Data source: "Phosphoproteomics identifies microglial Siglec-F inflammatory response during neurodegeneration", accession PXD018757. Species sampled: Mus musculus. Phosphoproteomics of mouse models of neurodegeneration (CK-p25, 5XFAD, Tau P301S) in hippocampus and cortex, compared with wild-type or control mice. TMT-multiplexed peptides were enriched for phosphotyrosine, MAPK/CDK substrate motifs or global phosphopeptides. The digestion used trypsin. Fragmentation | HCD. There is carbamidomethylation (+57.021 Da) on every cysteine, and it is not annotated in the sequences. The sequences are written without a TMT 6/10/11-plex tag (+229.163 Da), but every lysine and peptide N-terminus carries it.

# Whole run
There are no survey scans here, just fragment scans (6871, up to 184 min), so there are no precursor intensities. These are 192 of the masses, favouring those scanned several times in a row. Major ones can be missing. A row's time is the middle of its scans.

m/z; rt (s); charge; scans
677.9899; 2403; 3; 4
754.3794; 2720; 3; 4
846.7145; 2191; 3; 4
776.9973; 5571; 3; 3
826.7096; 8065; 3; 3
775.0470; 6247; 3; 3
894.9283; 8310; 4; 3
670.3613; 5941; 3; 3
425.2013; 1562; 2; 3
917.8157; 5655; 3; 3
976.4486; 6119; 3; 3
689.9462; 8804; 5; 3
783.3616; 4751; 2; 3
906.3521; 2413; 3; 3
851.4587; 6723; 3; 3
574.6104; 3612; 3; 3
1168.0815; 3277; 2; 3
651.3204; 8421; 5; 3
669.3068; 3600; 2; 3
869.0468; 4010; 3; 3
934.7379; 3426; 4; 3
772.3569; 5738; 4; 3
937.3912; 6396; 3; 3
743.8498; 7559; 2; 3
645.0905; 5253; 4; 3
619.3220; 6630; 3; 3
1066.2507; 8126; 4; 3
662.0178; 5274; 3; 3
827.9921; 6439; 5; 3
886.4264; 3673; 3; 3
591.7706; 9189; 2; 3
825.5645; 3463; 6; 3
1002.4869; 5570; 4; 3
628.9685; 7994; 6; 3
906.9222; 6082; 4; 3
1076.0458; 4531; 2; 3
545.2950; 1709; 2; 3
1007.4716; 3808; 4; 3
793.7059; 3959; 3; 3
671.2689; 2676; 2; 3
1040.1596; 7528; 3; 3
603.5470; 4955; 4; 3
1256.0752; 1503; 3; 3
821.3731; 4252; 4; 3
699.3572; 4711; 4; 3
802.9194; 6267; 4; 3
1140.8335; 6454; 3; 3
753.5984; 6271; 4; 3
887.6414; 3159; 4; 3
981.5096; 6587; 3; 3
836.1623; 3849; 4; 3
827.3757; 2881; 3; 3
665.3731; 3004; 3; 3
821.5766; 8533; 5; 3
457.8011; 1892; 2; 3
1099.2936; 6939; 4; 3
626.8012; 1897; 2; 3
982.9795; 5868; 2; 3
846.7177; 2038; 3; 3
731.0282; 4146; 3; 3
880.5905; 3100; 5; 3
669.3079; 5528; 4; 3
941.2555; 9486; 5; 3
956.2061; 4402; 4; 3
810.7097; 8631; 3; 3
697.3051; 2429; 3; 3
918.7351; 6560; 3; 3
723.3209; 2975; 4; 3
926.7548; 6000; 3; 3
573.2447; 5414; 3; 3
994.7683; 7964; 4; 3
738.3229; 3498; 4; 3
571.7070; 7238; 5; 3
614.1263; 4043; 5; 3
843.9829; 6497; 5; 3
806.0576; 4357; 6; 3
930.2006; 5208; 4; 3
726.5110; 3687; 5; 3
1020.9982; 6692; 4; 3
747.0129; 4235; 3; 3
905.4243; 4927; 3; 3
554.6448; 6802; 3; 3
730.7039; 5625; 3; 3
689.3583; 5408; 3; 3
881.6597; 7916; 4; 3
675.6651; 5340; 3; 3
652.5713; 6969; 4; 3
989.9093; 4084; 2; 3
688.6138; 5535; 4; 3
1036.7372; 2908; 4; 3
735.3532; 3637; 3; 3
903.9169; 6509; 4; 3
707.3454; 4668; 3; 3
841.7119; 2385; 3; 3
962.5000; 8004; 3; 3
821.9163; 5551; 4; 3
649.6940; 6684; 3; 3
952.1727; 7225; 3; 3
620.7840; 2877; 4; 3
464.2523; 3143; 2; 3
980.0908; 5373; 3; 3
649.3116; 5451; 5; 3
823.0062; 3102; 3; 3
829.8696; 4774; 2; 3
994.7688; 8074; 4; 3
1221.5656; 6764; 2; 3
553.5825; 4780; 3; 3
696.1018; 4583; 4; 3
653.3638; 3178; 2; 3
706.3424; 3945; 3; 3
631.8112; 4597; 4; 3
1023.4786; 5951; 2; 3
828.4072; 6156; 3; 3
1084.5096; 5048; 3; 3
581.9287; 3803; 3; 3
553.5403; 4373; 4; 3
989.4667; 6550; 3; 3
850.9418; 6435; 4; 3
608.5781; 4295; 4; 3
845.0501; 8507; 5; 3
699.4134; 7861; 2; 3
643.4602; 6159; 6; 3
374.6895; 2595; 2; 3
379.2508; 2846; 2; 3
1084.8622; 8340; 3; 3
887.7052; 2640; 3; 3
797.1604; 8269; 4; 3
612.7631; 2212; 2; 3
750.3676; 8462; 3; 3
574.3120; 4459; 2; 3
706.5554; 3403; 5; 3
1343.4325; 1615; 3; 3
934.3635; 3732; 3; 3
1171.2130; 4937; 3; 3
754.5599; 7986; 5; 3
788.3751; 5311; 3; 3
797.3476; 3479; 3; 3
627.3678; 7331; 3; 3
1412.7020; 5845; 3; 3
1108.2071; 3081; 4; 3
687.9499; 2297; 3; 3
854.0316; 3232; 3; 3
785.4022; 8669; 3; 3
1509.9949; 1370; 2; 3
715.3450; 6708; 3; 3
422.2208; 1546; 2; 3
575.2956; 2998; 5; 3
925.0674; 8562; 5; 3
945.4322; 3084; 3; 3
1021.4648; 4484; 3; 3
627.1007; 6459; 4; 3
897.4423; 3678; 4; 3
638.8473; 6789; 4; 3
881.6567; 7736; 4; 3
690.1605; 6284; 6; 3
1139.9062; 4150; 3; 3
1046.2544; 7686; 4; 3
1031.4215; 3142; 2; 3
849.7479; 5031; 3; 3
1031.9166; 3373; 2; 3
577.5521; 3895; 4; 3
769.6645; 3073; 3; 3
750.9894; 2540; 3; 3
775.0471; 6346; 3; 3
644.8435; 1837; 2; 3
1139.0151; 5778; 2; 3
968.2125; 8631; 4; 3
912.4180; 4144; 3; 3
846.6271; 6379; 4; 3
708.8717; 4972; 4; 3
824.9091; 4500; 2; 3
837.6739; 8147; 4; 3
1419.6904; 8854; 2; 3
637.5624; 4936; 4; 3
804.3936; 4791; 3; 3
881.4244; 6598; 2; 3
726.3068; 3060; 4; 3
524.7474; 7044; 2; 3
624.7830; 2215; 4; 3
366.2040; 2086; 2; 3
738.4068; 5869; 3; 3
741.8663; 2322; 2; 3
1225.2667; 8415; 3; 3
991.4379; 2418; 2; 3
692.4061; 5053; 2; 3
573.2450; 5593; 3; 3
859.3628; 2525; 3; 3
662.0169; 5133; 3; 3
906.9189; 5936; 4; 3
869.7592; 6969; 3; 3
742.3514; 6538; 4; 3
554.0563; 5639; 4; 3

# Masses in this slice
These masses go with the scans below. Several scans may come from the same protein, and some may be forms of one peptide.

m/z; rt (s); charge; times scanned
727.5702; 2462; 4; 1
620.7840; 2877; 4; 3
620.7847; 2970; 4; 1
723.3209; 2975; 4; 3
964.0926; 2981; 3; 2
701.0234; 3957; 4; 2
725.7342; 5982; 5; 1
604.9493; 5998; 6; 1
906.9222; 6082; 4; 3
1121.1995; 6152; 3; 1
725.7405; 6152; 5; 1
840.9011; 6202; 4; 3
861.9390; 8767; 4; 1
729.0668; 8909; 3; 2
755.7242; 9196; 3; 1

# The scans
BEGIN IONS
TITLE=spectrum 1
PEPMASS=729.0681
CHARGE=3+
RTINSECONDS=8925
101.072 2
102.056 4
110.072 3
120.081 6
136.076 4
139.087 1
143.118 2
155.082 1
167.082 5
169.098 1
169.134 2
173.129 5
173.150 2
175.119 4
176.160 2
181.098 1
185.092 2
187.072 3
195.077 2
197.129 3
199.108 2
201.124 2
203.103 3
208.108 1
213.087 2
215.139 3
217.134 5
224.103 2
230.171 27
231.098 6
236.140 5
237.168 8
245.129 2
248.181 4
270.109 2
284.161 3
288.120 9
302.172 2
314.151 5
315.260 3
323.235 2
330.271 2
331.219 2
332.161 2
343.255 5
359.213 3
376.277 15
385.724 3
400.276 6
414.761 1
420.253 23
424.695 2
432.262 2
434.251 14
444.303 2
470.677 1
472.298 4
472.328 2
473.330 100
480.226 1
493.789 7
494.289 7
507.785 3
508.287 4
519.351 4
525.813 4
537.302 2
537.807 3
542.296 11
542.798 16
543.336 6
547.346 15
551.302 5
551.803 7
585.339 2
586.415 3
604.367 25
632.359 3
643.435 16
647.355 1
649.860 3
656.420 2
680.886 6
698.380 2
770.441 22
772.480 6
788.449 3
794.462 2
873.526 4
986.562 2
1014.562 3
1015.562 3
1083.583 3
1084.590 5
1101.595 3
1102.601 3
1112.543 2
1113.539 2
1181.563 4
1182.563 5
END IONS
Likeliest peptide: IGFGPS(+79.97)PFSLTEGLPK (confidence 99%)
Source protein: Neurofilament heavy polypeptide (Nefh, P19246)
Explained peaks: 473.330 [y2] | 230.171 [intact tag] | 604.367 [b4] | 770.441 [b6-98] | 643.435 [y4] | 376.277 [y1] | 547.346 [b3] | 288.120 [TEG internal] | 237.168 [y2^2] | 231.098 [TE internal] | 120.081 [immonium F] | 400.276 [b2] | 772.480 [y5] | 343.255 [b1] | 173.129 [SL-28 internal] | 1182.563 [b9-18+i] | 314.151 [PFS-18 internal] | 217.134 [PF-28 internal] | 102.056 [immonium E] | 1181.563 [b9-18] | 873.526 [y6] | 519.351 [a3] | 203.103 [TE-28 internal] | 315.260 [a1] | 1015.562 [b8-98+i] | 586.415 [y3] | 1102.601 [b9-98+i] | 1014.562 [b8-98] | 197.129 [LT-18 internal] | 215.139 [LT internal] | 284.161 [SLT-18 internal] | 1101.595 [b9-98] | 187.072 [EG internal] | 213.087 [TE-18 internal] | 201.124 [SL internal] | 1113.539 [b8+i] | 332.161 [PFS internal] | 1112.543 [b8] | 245.129 [PF internal] | 270.109 [TEG-18 internal] | 302.172 [SLT internal] | 155.082 [GP internal]

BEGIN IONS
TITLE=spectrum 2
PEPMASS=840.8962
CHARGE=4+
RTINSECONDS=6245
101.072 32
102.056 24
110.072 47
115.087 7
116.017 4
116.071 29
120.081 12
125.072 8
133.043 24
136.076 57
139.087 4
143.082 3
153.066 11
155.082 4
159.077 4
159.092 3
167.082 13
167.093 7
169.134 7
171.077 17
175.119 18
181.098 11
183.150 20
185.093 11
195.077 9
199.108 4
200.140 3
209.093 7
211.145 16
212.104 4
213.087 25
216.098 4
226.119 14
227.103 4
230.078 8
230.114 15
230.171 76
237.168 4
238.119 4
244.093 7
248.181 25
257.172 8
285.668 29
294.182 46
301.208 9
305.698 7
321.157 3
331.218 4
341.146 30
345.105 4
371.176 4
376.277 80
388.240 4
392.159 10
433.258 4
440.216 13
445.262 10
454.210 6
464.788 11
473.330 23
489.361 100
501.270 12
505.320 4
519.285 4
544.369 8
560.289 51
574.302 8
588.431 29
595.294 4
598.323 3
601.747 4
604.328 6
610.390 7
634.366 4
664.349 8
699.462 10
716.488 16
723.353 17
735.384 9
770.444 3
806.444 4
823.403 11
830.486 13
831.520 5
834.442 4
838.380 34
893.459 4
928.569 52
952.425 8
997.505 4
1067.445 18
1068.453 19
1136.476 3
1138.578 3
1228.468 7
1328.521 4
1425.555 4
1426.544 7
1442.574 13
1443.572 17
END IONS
Likeliest peptide: ASGDYDNDCTNPIT(+79.97)PLCTQPDQVIK (confidence 80%); ASGDYDNDCTNPITPLCT(+79.97)QPDQVIK (confidence 20%)
The site of the modification is ambiguous.
Source protein: WD repeat-containing protein 48 (Wdr48, Q8BH57)
Explained peaks under the best match: 489.361 [y2] | 376.277 [y1] | 230.171 [intact tag] | 136.076 [immonium Y] | 928.569 [y6] | 560.289 [b4] | 838.380 [b6] | 101.072 [immonium Q] | 341.146 [QPD internal] | 588.431 [y3] | 133.043 [immonium C(cam)] | 1068.453 [b8+i] | 1067.445 [b8] | 1443.572 [b11+i] | 723.353 [b5] | 716.488 [y4] | 1442.574 [b11] | 440.216 [PDQV internal] | 464.788 [y6^2] | 392.159 [PIT(+79.97) internal] | 699.462 [y4-17] | 445.262 [b3] | 301.208 [b1] | 952.425 [b7] | 831.520 [y5] | 1425.555 [b11-17] | 345.105 [DND internal] | 1328.521 [b10] | 371.176 [PLC internal] | 388.240 [b2]

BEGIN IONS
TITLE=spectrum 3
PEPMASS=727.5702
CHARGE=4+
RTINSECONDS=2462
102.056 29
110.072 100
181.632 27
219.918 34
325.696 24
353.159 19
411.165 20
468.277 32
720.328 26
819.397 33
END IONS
Likeliest peptide: THVT(+79.97)PM(+15.99)DEEENEVNHVSGGQESR picked at isotope +1 (confidence 45%); THVT(+79.97)PM(+15.99)DEEEN(+0.98)EVNHVSGGQESR (confidence 5%); THVT(+79.97)PM(+15.99)DEEENEVN(+0.98)HVSGGQESR (confidence 5%); something unlisted (confidence 45%)
The extra dalton could be deamidation or an isotope peak.
Source protein: WD repeat-containing protein 48 (Wdr48, Q8BH57), if the peptide is right
Explained peaks under the best match: 110.072 [immonium H] | 819.397 [y8] | 468.277 [b2] | 102.056 [immonium E] | 720.328 [y7] | 325.696 [b4-98^2]

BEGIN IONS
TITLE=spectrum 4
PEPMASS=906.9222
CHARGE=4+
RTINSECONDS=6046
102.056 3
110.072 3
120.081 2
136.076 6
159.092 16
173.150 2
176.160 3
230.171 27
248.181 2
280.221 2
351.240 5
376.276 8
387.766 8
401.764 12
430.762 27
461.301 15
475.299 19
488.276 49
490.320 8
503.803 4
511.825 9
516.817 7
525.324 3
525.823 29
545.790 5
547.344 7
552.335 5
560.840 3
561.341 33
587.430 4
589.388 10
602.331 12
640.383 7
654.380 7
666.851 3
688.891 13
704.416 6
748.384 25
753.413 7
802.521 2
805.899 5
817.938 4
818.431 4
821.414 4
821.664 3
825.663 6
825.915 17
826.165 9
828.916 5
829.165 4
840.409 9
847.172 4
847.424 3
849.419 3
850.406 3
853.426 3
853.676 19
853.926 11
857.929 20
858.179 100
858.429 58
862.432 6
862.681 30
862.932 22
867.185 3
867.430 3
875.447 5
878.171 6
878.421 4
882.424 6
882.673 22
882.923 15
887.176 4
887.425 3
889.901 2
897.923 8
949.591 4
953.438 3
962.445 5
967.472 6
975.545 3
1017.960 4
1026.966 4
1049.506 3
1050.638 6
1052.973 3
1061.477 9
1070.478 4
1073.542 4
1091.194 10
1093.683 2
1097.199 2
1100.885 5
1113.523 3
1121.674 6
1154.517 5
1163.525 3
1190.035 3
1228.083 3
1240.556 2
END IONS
Likeliest peptide: KNTFTAWS(+79.97)EEDS(+79.97)DYEIDDRDVNK (confidence 99%)
Source protein: La-related protein 1 (Larp1, Q6ZQ58)
Explained peaks: 488.276 [y6^2] | 561.341 [b6^2] | 525.823 [b5^2] | 430.762 [y5^2] | 230.171 [intact tag] | 748.384 [y10^2] | 882.673 [prec-98^4+i] | 475.299 [b4^2] | 159.092 [immonium W] | 882.923 [prec-98^4+2i] | 688.891 [b8-98^2] | 401.764 [b3^2] | 602.331 [y8^2] | 589.388 [y3] | 840.409 [y12-98^2] | 376.276 [y1] | 897.923 [y13-98^2] | 490.320 [y2] | 654.380 [b7^2] | 516.817 [b5-18^2] | 753.413 [b9-98^2] | 1121.674 [b6] | 136.076 [immonium Y] | 1050.638 [b5] | 882.424 [prec-98^4] | 704.416 [y4] | 545.790 [y7^2] | 962.445 [y14-98^2] | 805.899 [y11^2] | 875.447 [b11-98^2] | 351.240 [b2^2] | 552.335 [b6-18^2] | 1026.966 [y15-98^2] | 817.938 [b10-98^2] | 587.430 [b1] | 949.591 [b4] | 1073.542 [y7-17] | 102.056 [immonium E] | 666.851 [y9^2] | 975.545 [y6] | 802.521 [b3] | 1093.683 [a6] | 120.081 [immonium F]

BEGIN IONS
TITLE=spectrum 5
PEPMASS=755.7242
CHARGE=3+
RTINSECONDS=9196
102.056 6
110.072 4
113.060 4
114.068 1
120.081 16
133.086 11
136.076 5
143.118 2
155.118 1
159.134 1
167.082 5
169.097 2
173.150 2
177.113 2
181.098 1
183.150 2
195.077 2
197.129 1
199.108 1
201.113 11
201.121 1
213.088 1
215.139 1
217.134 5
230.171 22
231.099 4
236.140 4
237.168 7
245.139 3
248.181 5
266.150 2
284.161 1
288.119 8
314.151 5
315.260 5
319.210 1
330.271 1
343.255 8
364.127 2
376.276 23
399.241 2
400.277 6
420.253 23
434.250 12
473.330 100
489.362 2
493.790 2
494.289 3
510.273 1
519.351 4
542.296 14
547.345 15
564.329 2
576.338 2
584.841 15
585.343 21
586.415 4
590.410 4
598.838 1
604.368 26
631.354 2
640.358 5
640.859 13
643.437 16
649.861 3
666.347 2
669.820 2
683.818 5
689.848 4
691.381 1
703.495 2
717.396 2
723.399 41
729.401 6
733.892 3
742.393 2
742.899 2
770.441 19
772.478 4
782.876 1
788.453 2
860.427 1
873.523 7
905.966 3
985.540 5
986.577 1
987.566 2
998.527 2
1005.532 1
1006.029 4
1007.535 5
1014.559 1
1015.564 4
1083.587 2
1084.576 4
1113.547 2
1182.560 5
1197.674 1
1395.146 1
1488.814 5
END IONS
Against scan 1, this peptide measures about 79.97 Da heavier. Shared peaks include scan 1's b4, y1, y2, y2^2, y3, y4, y5 and y6.
Likeliest peptide: IGFGPS(+79.97)PFS(+79.97)LTEGLPK (confidence 95%)
Source protein: Neurofilament heavy polypeptide (Nefh, P19246)
Explained peaks: 473.330 [y2] | 604.368 [b4] | 376.276 [y1] | 230.171 [intact tag] | 770.441 [b6-98] | 120.081 [immonium F] | 643.437 [y4] | 547.345 [b3] | 288.119 [TEG internal] | 343.255 [b1] | 237.168 [y2^2] | 873.523 [y6] | 400.277 [b2] | 102.056 [immonium E] | 315.260 [a1] | 231.099 [TE internal] | 772.478 [y5] | 519.351 [a3] | 586.415 [y3] | 1014.559 [b8-98] | 213.088 [TE-18 internal] | 215.139 [LT internal] | 197.129 [LT-18 internal] | 782.876 [y11^2]

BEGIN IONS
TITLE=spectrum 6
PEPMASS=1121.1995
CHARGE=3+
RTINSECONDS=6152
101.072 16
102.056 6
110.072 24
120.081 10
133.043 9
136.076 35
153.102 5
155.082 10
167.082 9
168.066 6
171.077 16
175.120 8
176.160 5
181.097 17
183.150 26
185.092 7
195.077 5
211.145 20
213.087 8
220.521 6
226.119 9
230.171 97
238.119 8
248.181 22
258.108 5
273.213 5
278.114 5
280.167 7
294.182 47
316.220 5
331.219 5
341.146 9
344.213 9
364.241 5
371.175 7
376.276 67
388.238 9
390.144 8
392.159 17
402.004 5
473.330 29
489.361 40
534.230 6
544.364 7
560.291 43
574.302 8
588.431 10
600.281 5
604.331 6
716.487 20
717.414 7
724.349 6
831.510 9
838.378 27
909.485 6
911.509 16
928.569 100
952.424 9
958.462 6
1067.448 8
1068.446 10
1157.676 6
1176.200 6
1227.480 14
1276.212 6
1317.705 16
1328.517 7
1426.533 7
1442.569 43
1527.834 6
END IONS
Likeliest peptide: ASGDYDNDCTNPIT(+79.97)PLCTQPDQVIK picked at isotope +1 (confidence 98%)
Source protein: WD repeat-containing protein 48 (Wdr48, Q8BH57)
Explained peaks: 928.569 [y6] | 230.171 [intact tag] | 376.276 [y1] | 560.291 [b4] | 1442.569 [b11] | 489.361 [y2] | 136.076 [immonium Y] | 838.378 [b6] | 183.150 [PI-28 internal] | 716.487 [y4] | 211.145 [PI internal] | 392.159 [PIT(+79.97) internal] | 1317.705 [y9] | 101.072 [immonium Q] | 1227.480 [b9] | 588.431 [y3] | 1068.446 [b8+i] | 226.119 [QP internal] | 133.043 [immonium C(cam)] | 341.146 [QPD internal] | 831.510 [y5] | 952.424 [b7] | 388.238 [b2] | 213.087 [PD internal] | 1067.448 [b8] | 390.144 [CTQ internal] | 371.175 [PLC internal] | 1328.517 [b10] | 185.092 [PD-28 internal] | 1157.676 [y8] | 1527.834 [y11] | 600.281 [PLCTQ internal] | 273.213 [a1]

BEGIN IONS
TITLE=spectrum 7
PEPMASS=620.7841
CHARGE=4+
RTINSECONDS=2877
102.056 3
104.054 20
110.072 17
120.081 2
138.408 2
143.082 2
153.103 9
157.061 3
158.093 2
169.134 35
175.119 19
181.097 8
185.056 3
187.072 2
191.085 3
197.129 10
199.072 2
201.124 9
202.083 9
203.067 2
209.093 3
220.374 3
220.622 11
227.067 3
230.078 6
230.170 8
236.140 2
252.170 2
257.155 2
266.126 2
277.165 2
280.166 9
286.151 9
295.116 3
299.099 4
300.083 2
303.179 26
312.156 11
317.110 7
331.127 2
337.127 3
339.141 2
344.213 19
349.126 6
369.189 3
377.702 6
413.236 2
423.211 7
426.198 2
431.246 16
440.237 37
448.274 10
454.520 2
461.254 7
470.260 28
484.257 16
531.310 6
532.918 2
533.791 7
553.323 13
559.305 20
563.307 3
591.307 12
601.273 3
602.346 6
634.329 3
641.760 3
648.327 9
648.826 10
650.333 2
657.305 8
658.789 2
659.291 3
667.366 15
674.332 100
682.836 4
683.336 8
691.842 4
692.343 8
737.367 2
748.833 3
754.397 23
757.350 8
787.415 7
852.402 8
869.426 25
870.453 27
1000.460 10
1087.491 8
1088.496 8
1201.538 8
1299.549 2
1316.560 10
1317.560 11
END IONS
Likeliest peptide: NSQDIT(+79.97)PVDNSMDSNIHQR (confidence 99%)
Source protein: Neogenin (Neo1, P97798)
Explained peaks: 674.332 [b4] | 440.237 [y3] | 169.134 [PV-28 internal] | 870.453 [b6-98] | 303.179 [y2] | 869.426 [y7] | 754.397 [y6] | 559.305 [b3] | 104.054 [immonium M] | 175.119 [y1] | 344.213 [b1] | 110.072 [immonium H] | 431.246 [b2] | 667.366 [y5] | 553.323 [y4] | 312.156 [PVD internal] | 220.622 [y3^2] | 1317.560 [y11+i] | 197.129 [PV internal] | 1000.460 [y8] | 1316.560 [y11] | 202.083 [NS internal] | 286.151 [y2-17] | 1088.496 [y9+i] | 1087.491 [y9] | 1201.538 [y10] | 230.170 [intact tag] | 852.402 [y7-17] | 657.305 [b4-17] | 787.415 [b5] | 423.211 [y3-17] | 317.110 [DNS internal] | 230.078 [DN internal] | 377.702 [y6^2] | 531.310 [a3] | 299.099 [DNS-18 internal] | 185.056 [DS-18 internal] | 601.273 [y10^2] | 369.189 [y6-17^2] | 659.291 [y11^2+i] | 413.236 [b2-18] | 1299.549 [y11-17] | 277.165 [y4^2] | 331.127 [SQD internal] | 650.333 [y5-17] | 658.789 [y11^2] | 426.198 [PVDN internal] | 266.126 [HQ internal] | 737.367 [y6-17] | 203.067 [DS internal] | 158.093 [y1-17]

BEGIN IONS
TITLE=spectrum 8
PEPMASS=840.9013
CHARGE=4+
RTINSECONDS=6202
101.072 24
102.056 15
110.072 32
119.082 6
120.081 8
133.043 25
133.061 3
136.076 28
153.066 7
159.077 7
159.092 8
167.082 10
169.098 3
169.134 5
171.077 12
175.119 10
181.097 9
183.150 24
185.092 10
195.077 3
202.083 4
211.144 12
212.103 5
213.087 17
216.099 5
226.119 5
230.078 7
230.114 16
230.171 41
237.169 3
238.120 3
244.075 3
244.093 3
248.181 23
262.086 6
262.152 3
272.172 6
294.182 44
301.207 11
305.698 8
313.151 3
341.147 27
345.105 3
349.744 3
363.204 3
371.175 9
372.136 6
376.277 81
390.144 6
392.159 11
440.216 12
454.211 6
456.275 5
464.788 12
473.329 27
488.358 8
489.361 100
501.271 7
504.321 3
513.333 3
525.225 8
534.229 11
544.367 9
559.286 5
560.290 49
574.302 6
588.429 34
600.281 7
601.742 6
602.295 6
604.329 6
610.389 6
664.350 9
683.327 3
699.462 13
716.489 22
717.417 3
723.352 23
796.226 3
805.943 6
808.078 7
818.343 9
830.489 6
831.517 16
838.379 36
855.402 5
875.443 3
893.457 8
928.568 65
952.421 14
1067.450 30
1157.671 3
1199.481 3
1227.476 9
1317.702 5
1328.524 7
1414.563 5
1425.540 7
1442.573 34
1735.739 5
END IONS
Likeliest peptide: ASGDYDNDCTNPIT(+79.97)PLCTQPDQVIK (confidence 99%)
Source protein: WD repeat-containing protein 48 (Wdr48, Q8BH57)
Explained peaks: 489.361 [y2] | 376.277 [y1] | 928.568 [y6] | 560.290 [b4] | 230.171 [intact tag] | 838.379 [b6] | 1442.573 [b11] | 588.429 [y3] | 1067.450 [b8] | 136.076 [immonium Y] | 341.147 [QPD internal] | 133.043 [immonium C(cam)] | 101.072 [immonium Q] | 183.150 [PI-28 internal] | 723.352 [b5] | 716.489 [y4] | 213.087 [PD internal] | 230.114 [TQ internal] | 831.517 [y5] | 952.421 [b7] | 699.462 [y4-17] | 464.788 [y6^2] | 440.216 [PDQV internal] | 211.144 [PI internal] | 392.159 [PIT(+79.97) internal] | 301.207 [b1] | 185.092 [PD-28 internal] | 1227.476 [b9] | 371.175 [PLC internal] | 1425.540 [b11-17] | 600.281 [PLCTQ internal] | 230.078 [DN internal] | 1328.524 [b10] | 262.086 [CT internal] | 602.295 [PIT(+79.97)PL internal] | 805.943 [y12-98^2] | 390.144 [CTQ internal] | 372.136 [CTQ-18 internal] | 216.099 [TN internal] | 456.275 [y6-17^2] | 1317.702 [y9] | 226.119 [QP internal] | 212.103 [NP internal] | 1735.739 [b14-98] | 202.083 [DN-28 internal] | 244.075 [CT-18 internal] | 244.093 [DQ internal] | 1157.671 [y8] | 313.151 [TNP internal] | 1199.481 [a9] | 345.105 [DND internal]

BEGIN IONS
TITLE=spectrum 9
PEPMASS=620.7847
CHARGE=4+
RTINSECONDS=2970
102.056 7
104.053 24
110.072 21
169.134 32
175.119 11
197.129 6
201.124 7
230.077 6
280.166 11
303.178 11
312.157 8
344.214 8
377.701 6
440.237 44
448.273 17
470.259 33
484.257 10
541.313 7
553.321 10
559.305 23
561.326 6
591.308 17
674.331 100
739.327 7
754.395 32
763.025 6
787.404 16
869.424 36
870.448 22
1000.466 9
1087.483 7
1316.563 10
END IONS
The same precursor as scan 7, but 2 min later. Shared peaks include scan 7's y2, y3, y4, y6, y6^2, y7, y8 and y11.
Likeliest peptide: NSQDIT(+79.97)PVDNSMDSNIHQR (confidence 99%)
Source protein: Neogenin (Neo1, P97798)
Explained peaks: 674.331 [b4] | 440.237 [y3] | 869.424 [y7] | 754.395 [y6] | 169.134 [PV-28 internal] | 104.053 [immonium M] | 559.305 [b3] | 870.448 [b6-98] | 110.072 [immonium H] | 303.178 [y2] | 175.119 [y1] | 1316.563 [y11] | 553.321 [y4] | 1000.466 [y8] | 312.157 [PVD internal] | 344.214 [b1] | 377.701 [y6^2] | 197.129 [PV internal] | 230.077 [DN internal]

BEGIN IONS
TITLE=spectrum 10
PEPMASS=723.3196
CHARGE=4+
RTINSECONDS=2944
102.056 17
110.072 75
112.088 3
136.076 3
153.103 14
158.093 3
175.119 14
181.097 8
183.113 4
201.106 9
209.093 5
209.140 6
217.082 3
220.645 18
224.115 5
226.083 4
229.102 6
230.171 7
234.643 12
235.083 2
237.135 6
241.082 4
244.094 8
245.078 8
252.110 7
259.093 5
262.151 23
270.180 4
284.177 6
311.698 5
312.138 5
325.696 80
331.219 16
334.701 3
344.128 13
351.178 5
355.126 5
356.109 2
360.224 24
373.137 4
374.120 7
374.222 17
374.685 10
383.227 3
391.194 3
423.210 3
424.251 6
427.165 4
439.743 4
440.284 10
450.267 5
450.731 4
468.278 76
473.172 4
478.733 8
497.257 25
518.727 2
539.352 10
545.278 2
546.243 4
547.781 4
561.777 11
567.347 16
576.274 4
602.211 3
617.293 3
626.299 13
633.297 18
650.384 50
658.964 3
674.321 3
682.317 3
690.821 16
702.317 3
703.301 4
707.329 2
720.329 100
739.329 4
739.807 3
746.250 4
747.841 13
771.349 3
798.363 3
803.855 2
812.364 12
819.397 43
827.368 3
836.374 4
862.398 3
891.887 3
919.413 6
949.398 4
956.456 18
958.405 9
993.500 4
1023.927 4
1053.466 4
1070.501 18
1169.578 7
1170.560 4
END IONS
Likeliest peptide: THVT(+79.97)PMDEEENEVNHVSGGQESR (confidence 99%)
Source protein: WD repeat-containing protein 48 (Wdr48, Q8BH57)
Explained peaks: 720.329 [y7] | 325.696 [b4-98^2] | 468.278 [b2] | 110.072 [immonium H] | 650.384 [b4-98] | 819.397 [y8] | 497.257 [b7-98^2] | 262.151 [y2] | 633.297 [y6] | 956.456 [y9] | 1070.501 [y10] | 102.056 [immonium E] | 374.222 [b5-98^2] | 690.821 [b10-98^2] | 567.347 [b3] | 331.219 [b1] | 175.119 [y1] | 344.128 [PMD internal] | 626.299 [b9-98^2] | 747.841 [b11-98^2] | 812.364 [b12-98^2] | 234.643 [b2^2] | 561.777 [b8-98^2] | 374.685 [b4^2] | 440.284 [a2] | 539.352 [a3] | 201.106 [PM-28 internal] | 245.078 [DE internal] | 478.733 [y9^2] | 244.094 [EN internal] | 252.110 [NH internal] | 374.120 [DEE internal] | 230.171 [intact tag] | 1169.578 [y11] | 237.135 [HV internal] | 209.140 [HV-28 internal] | 284.177 [b3^2] | 229.102 [PM internal] | 259.093 [EE internal] | 450.267 [b2-18] | 351.178 [VNH internal] | 224.115 [NH-28 internal] | 355.126 [EEN-18 internal] | 439.743 [b6-98^2] | 1053.466 [y10-17] | 241.082 [EE-18 internal] | 993.500 [b7-98] | 546.243 [b7^2] | 703.301 [y7-17] | 226.083 [EN-18 internal] | 373.137 [EEN internal] | 473.172 [PMDE internal] | 949.398 [y17-17^2] | 576.274 [y5] | 891.887 [y16-17^2] | 391.194 [y3] | 217.082 [ES internal] | 771.349 [y14^2] | 112.088 [immonium R-17] | 827.368 [y15-17^2] | 423.210 [b5^2] | 739.807 [b10^2] | 158.093 [y1-17] | 602.211 [PMDEE internal] | 702.317 [y7-18] | 356.109 [DEE-18 internal]

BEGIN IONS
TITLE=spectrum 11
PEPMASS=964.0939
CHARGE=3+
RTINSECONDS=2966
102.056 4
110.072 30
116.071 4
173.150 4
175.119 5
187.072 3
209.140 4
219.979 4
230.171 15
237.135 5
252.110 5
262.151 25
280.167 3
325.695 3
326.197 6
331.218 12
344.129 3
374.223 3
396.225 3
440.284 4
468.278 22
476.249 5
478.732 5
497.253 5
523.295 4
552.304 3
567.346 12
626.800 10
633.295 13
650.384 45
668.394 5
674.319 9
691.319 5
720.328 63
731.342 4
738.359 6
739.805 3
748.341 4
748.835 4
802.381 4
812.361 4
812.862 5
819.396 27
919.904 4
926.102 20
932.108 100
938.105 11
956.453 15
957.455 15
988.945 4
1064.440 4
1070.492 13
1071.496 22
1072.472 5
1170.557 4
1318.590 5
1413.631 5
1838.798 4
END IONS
Same neutral mass as scan 10, in a different charge state and at about the same time. The peaks in common include that scan's y1, y2, y6, y7, y8, y9, y9^2 and y10.
Likeliest peptide: THVT(+79.97)PMDEEENEVNHVSGGQESR (confidence 99%)
Source protein: WD repeat-containing protein 48 (Wdr48, Q8BH57)
Explained peaks: 720.328 [y7] | 650.384 [b4-98] | 110.072 [immonium H] | 819.396 [y8] | 262.151 [y2] | 468.278 [b2] | 957.455 [y9+i] | 956.453 [y9] | 230.171 [intact tag] | 633.295 [y6] | 1070.492 [y10] | 331.218 [b1] | 567.346 [b3] | 252.110 [NH internal] | 175.119 [y1] | 237.135 [HV internal] | 497.253 [b7-98^2] | 812.862 [b12-98^2+i] | 478.732 [y9^2] | 102.056 [immonium E] | 812.361 [b12-98^2] | 209.140 [HV-28 internal] | 440.284 [a2] | 325.695 [b4-98^2] | 374.223 [b5-98^2] | 739.805 [b10^2] | 344.129 [PMD internal]

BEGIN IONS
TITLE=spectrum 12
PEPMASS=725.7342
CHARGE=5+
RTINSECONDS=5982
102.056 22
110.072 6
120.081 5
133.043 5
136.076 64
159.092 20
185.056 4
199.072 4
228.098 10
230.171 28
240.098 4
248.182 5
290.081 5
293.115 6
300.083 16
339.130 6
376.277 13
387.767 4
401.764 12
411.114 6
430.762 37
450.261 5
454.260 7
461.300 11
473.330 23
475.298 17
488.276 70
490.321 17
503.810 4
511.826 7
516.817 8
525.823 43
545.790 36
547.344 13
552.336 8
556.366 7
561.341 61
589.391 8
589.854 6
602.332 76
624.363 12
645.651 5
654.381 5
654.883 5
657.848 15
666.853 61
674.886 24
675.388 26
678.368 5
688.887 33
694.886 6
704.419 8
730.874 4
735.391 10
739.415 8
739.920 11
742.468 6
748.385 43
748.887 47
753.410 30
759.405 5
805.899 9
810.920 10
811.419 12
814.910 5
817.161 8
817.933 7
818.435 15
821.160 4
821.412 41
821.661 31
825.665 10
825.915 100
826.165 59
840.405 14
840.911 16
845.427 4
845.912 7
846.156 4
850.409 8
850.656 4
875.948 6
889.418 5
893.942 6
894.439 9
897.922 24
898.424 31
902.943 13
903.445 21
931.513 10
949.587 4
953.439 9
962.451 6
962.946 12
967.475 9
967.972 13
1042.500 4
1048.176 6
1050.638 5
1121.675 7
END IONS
The same neutral mass as scan 4, in a different charge state. Recurring here: scan 4's y4, y5^2, y6^2, y7^2, y8^2, y9^2, y10^2 and y11^2.
Likeliest peptide: KNTFTAWS(+79.97)EEDS(+79.97)DYEIDDRDVNK (confidence 98%)
Source protein: La-related protein 1 (Larp1, Q6ZQ58)
Explained peaks: 602.332 [y8^2] | 488.276 [y6^2] | 136.076 [immonium Y] | 666.853 [y9^2] | 561.341 [b6^2] | 748.887 [y10^2+i] | 525.823 [b5^2] | 748.385 [y10^2] | 430.762 [y5^2] | 545.790 [y7^2] | 688.887 [b8-98^2] | 898.424 [y13-98^2+i] | 753.410 [b9-98^2] | 230.171 [intact tag] | 897.922 [y13-98^2] | 102.056 [immonium E] | 159.092 [immonium W] | 490.321 [y2] | 475.298 [b4^2] | 840.911 [y12-98^2+i] | 657.848 [y9-18^2] | 840.405 [y12-98^2] | 376.277 [y1] | 962.946 [y14-98^2+i] | 401.764 [b3^2] | 805.899 [y11^2] | 516.817 [b5-18^2] | 552.336 [b6-18^2] | 589.391 [y3] | 704.419 [y4] | 817.933 [b10-98^2] | 1121.675 [b6] | 962.451 [y14-98^2] | 293.115 [YE internal] | 120.081 [immonium F] | 1050.638 [b5] | 654.883 [b7^2+i] | 654.381 [b7^2] | 949.587 [b4]

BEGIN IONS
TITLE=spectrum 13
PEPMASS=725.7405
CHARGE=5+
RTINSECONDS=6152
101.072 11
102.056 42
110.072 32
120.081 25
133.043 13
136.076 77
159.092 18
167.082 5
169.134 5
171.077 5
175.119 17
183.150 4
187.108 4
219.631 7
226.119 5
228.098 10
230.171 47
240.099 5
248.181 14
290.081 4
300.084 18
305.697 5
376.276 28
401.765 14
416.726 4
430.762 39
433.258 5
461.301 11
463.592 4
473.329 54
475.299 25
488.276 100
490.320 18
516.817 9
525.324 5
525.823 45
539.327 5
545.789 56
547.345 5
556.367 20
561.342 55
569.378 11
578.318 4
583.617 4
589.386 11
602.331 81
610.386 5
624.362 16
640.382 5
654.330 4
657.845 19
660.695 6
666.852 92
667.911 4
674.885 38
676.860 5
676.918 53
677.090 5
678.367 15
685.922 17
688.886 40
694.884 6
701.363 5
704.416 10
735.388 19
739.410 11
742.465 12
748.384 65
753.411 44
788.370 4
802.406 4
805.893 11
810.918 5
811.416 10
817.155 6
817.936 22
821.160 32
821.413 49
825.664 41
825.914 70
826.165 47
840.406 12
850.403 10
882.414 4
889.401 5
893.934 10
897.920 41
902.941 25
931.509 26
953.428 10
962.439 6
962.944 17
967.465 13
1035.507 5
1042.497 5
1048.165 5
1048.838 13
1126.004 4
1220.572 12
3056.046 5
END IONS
Same neutral mass as scan 4, at another charge, but 2 min later. Recurring here: scan 4's y4, y5^2, y6^2, y7^2, y8^2, y9^2, y10^2 and y11^2.
Likeliest peptide: KNTFTAWS(+79.97)EEDS(+79.97)DYEIDDRDVNK (confidence 98%)
Source protein: La-related protein 1 (Larp1, Q6ZQ58)
Explained peaks: 488.276 [y6^2] | 666.852 [y9^2] | 602.331 [y8^2] | 136.076 [immonium Y] | 748.384 [y10^2] | 545.789 [y7^2] | 561.342 [b6^2] | 230.171 [intact tag] | 525.823 [b5^2] | 753.411 [b9-98^2] | 102.056 [immonium E] | 897.920 [y13-98^2] | 688.886 [b8-98^2] | 430.762 [y5^2] | 376.276 [y1] | 475.299 [b4^2] | 120.081 [immonium F] | 817.936 [b10-98^2] | 657.845 [y9-18^2] | 159.092 [immonium W] | 490.320 [y2] | 401.765 [b3^2] | 840.406 [y12-98^2] | 589.386 [y3] | 805.893 [y11^2] | 704.416 [y4] | 516.817 [b5-18^2] | 962.439 [y14-98^2] | 889.401 [y12^2] | 802.406 [b9^2]

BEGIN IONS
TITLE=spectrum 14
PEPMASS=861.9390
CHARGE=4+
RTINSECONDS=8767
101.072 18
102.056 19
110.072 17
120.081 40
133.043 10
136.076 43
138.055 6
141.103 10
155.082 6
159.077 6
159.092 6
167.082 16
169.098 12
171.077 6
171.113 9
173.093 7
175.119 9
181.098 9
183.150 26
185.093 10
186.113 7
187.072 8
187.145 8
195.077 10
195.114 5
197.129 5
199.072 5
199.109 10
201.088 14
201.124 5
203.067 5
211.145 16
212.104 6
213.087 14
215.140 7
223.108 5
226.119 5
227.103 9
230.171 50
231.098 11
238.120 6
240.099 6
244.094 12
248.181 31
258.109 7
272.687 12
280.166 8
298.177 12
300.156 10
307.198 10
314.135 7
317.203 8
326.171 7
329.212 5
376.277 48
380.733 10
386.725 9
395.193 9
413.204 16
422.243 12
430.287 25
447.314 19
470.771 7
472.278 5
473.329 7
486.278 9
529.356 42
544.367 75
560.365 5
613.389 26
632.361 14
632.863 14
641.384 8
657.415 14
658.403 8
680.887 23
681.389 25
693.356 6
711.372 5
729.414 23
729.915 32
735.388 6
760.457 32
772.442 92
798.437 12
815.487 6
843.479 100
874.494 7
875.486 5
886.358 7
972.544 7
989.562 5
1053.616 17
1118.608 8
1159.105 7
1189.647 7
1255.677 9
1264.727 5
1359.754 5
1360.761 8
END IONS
Likeliest peptide: SRADLALPNPQESSSAPDIELLEAS(+79.97)PAK (confidence 85%); something unlisted (confidence 15%)
Source protein: High affinity immunoglobulin epsilon receptor subunit beta (Ms4a2, P20490)
Explained peaks: 843.479 [b6] | 772.442 [b5] | 544.367 [y3] | 230.171 [intact tag] | 376.277 [y1] | 613.389 [y4-98] | 430.287 [y2-17] | 102.056 [immonium E] | 447.314 [y2] | 101.072 [immonium Q] | 1053.616 [b8] | 632.863 [b10^2] | 422.243 [b6^2] | 272.687 [y3^2] | 300.156 [ADL internal] | 307.198 [y4-98^2] | 386.725 [b5^2] | 641.384 [y10-98^2] | 317.203 [b1] | 326.171 [PDI internal] | 693.356 [y4-18] | 1264.727 [b10] | 711.372 [y4]

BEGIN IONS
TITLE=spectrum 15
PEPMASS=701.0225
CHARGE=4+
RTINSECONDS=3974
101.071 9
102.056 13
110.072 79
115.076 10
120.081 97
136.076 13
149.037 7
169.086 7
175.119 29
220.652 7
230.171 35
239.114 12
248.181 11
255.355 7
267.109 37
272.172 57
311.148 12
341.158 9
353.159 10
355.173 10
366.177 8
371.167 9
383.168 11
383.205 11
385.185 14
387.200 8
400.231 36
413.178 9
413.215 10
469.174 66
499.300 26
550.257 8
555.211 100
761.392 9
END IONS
Likeliest peptide: unidentified

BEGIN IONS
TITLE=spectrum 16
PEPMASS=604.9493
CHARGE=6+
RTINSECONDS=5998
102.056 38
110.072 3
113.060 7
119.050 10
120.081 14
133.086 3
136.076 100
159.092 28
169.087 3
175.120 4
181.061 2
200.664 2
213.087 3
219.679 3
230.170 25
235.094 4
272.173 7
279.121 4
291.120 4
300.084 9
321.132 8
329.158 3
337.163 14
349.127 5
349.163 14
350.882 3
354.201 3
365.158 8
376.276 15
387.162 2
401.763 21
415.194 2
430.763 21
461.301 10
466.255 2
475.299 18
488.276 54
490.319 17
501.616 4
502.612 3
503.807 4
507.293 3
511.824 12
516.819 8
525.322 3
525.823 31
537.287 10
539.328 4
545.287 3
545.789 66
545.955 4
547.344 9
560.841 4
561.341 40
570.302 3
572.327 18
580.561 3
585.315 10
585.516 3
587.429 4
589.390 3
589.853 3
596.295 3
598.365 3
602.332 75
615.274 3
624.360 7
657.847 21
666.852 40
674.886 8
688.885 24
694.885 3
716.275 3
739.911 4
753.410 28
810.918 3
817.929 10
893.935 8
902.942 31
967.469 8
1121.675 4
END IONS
The same neutral mass as scan 4, at another charge. Shared peaks include scan 4's y1, y2, y3, y5^2, y6^2, y7^2, y8^2 and y9^2.
Likeliest peptide: KNTFTAWS(+79.97)EEDS(+79.97)DYEIDDRDVNK (confidence 55%); KNTFTAWS(+79.97)EEDSDY(+79.97)EIDDRDVNK (confidence 40%)
The site of the modification is ambiguous.
Source protein: La-related protein 1 (Larp1, Q6ZQ58)
Explained peaks under the best match: 136.076 [immonium Y] | 602.332 [y8^2] | 545.789 [y7^2] | 488.276 [y6^2] | 561.341 [b6^2] | 666.852 [y9^2] | 102.056 [immonium E] | 525.823 [b5^2] | 159.092 [immonium W] | 753.410 [b9-98^2] | 230.170 [intact tag] | 688.885 [b8-98^2] | 430.763 [y5^2] | 401.763 [b3^2] | 657.847 [y9-18^2] | 475.299 [b4^2] | 490.319 [y2] | 376.276 [y1] | 120.081 [immonium F] | 817.929 [b10-98^2] | 516.819 [b5-18^2] | 1121.675 [b6] | 587.429 [b1] | 589.390 [y3] | 387.162 [DDR internal]

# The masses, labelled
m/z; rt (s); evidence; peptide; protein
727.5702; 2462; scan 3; THVT(+79.97)PM(+15.99)DEEENEVNHVSGGQESR picked at isotope +1 (only a guess); Wdr48, if the peptide is right
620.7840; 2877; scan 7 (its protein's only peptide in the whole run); NSQDIT(+79.97)PVDNSMDSNIHQR; Neo1 (rests on one peptide)
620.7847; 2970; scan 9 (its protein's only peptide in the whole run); NSQDIT(+79.97)PVDNSMDSNIHQR; Neo1 (rests on one peptide)
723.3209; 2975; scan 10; THVT(+79.97)PMDEEENEVNHVSGGQESR; Wdr48
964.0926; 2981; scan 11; THVT(+79.97)PMDEEENEVNHVSGGQESR; Wdr48
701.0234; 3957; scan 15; unlabelled; -
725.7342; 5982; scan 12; KNTFTAWS(+79.97)EEDS(+79.97)DYEIDDRDVNK; Larp1
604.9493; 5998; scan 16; KNTFTAWS(+79.97)EEDS(+79.97)DYEIDDRDVNK (site uncertain); Larp1
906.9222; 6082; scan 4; KNTFTAWS(+79.97)EEDS(+79.97)DYEIDDRDVNK; Larp1
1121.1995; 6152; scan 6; ASGDYDNDCTNPIT(+79.97)PLCTQPDQVIK picked at isotope +1; Wdr48
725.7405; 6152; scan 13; KNTFTAWS(+79.97)EEDS(+79.97)DYEIDDRDVNK; Larp1
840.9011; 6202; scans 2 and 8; ASGDYDNDCTNPIT(+79.97)PLCTQPDQVIK; Wdr48
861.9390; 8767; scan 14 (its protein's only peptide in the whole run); SRADLALPNPQESSSAPDIELLEAS(+79.97)PAK; Ms4a2 (rests on one peptide)
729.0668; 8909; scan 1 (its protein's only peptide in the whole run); IGFGPS(+79.97)PFSLTEGLPK; Nefh (rests on one peptide)
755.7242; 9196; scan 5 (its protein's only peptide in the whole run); IGFGPS(+79.97)PFS(+79.97)LTEGLPK; Nefh (rests on one peptide)

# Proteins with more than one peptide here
- Scans 2, 6, 8, 10 and 11: 2 peptides of WD repeat-containing protein 48 (Wdr48, Q8BH57). These scans cover residues 334-358 and 477-499 of its 676 residues. Scan 3 may belong here too.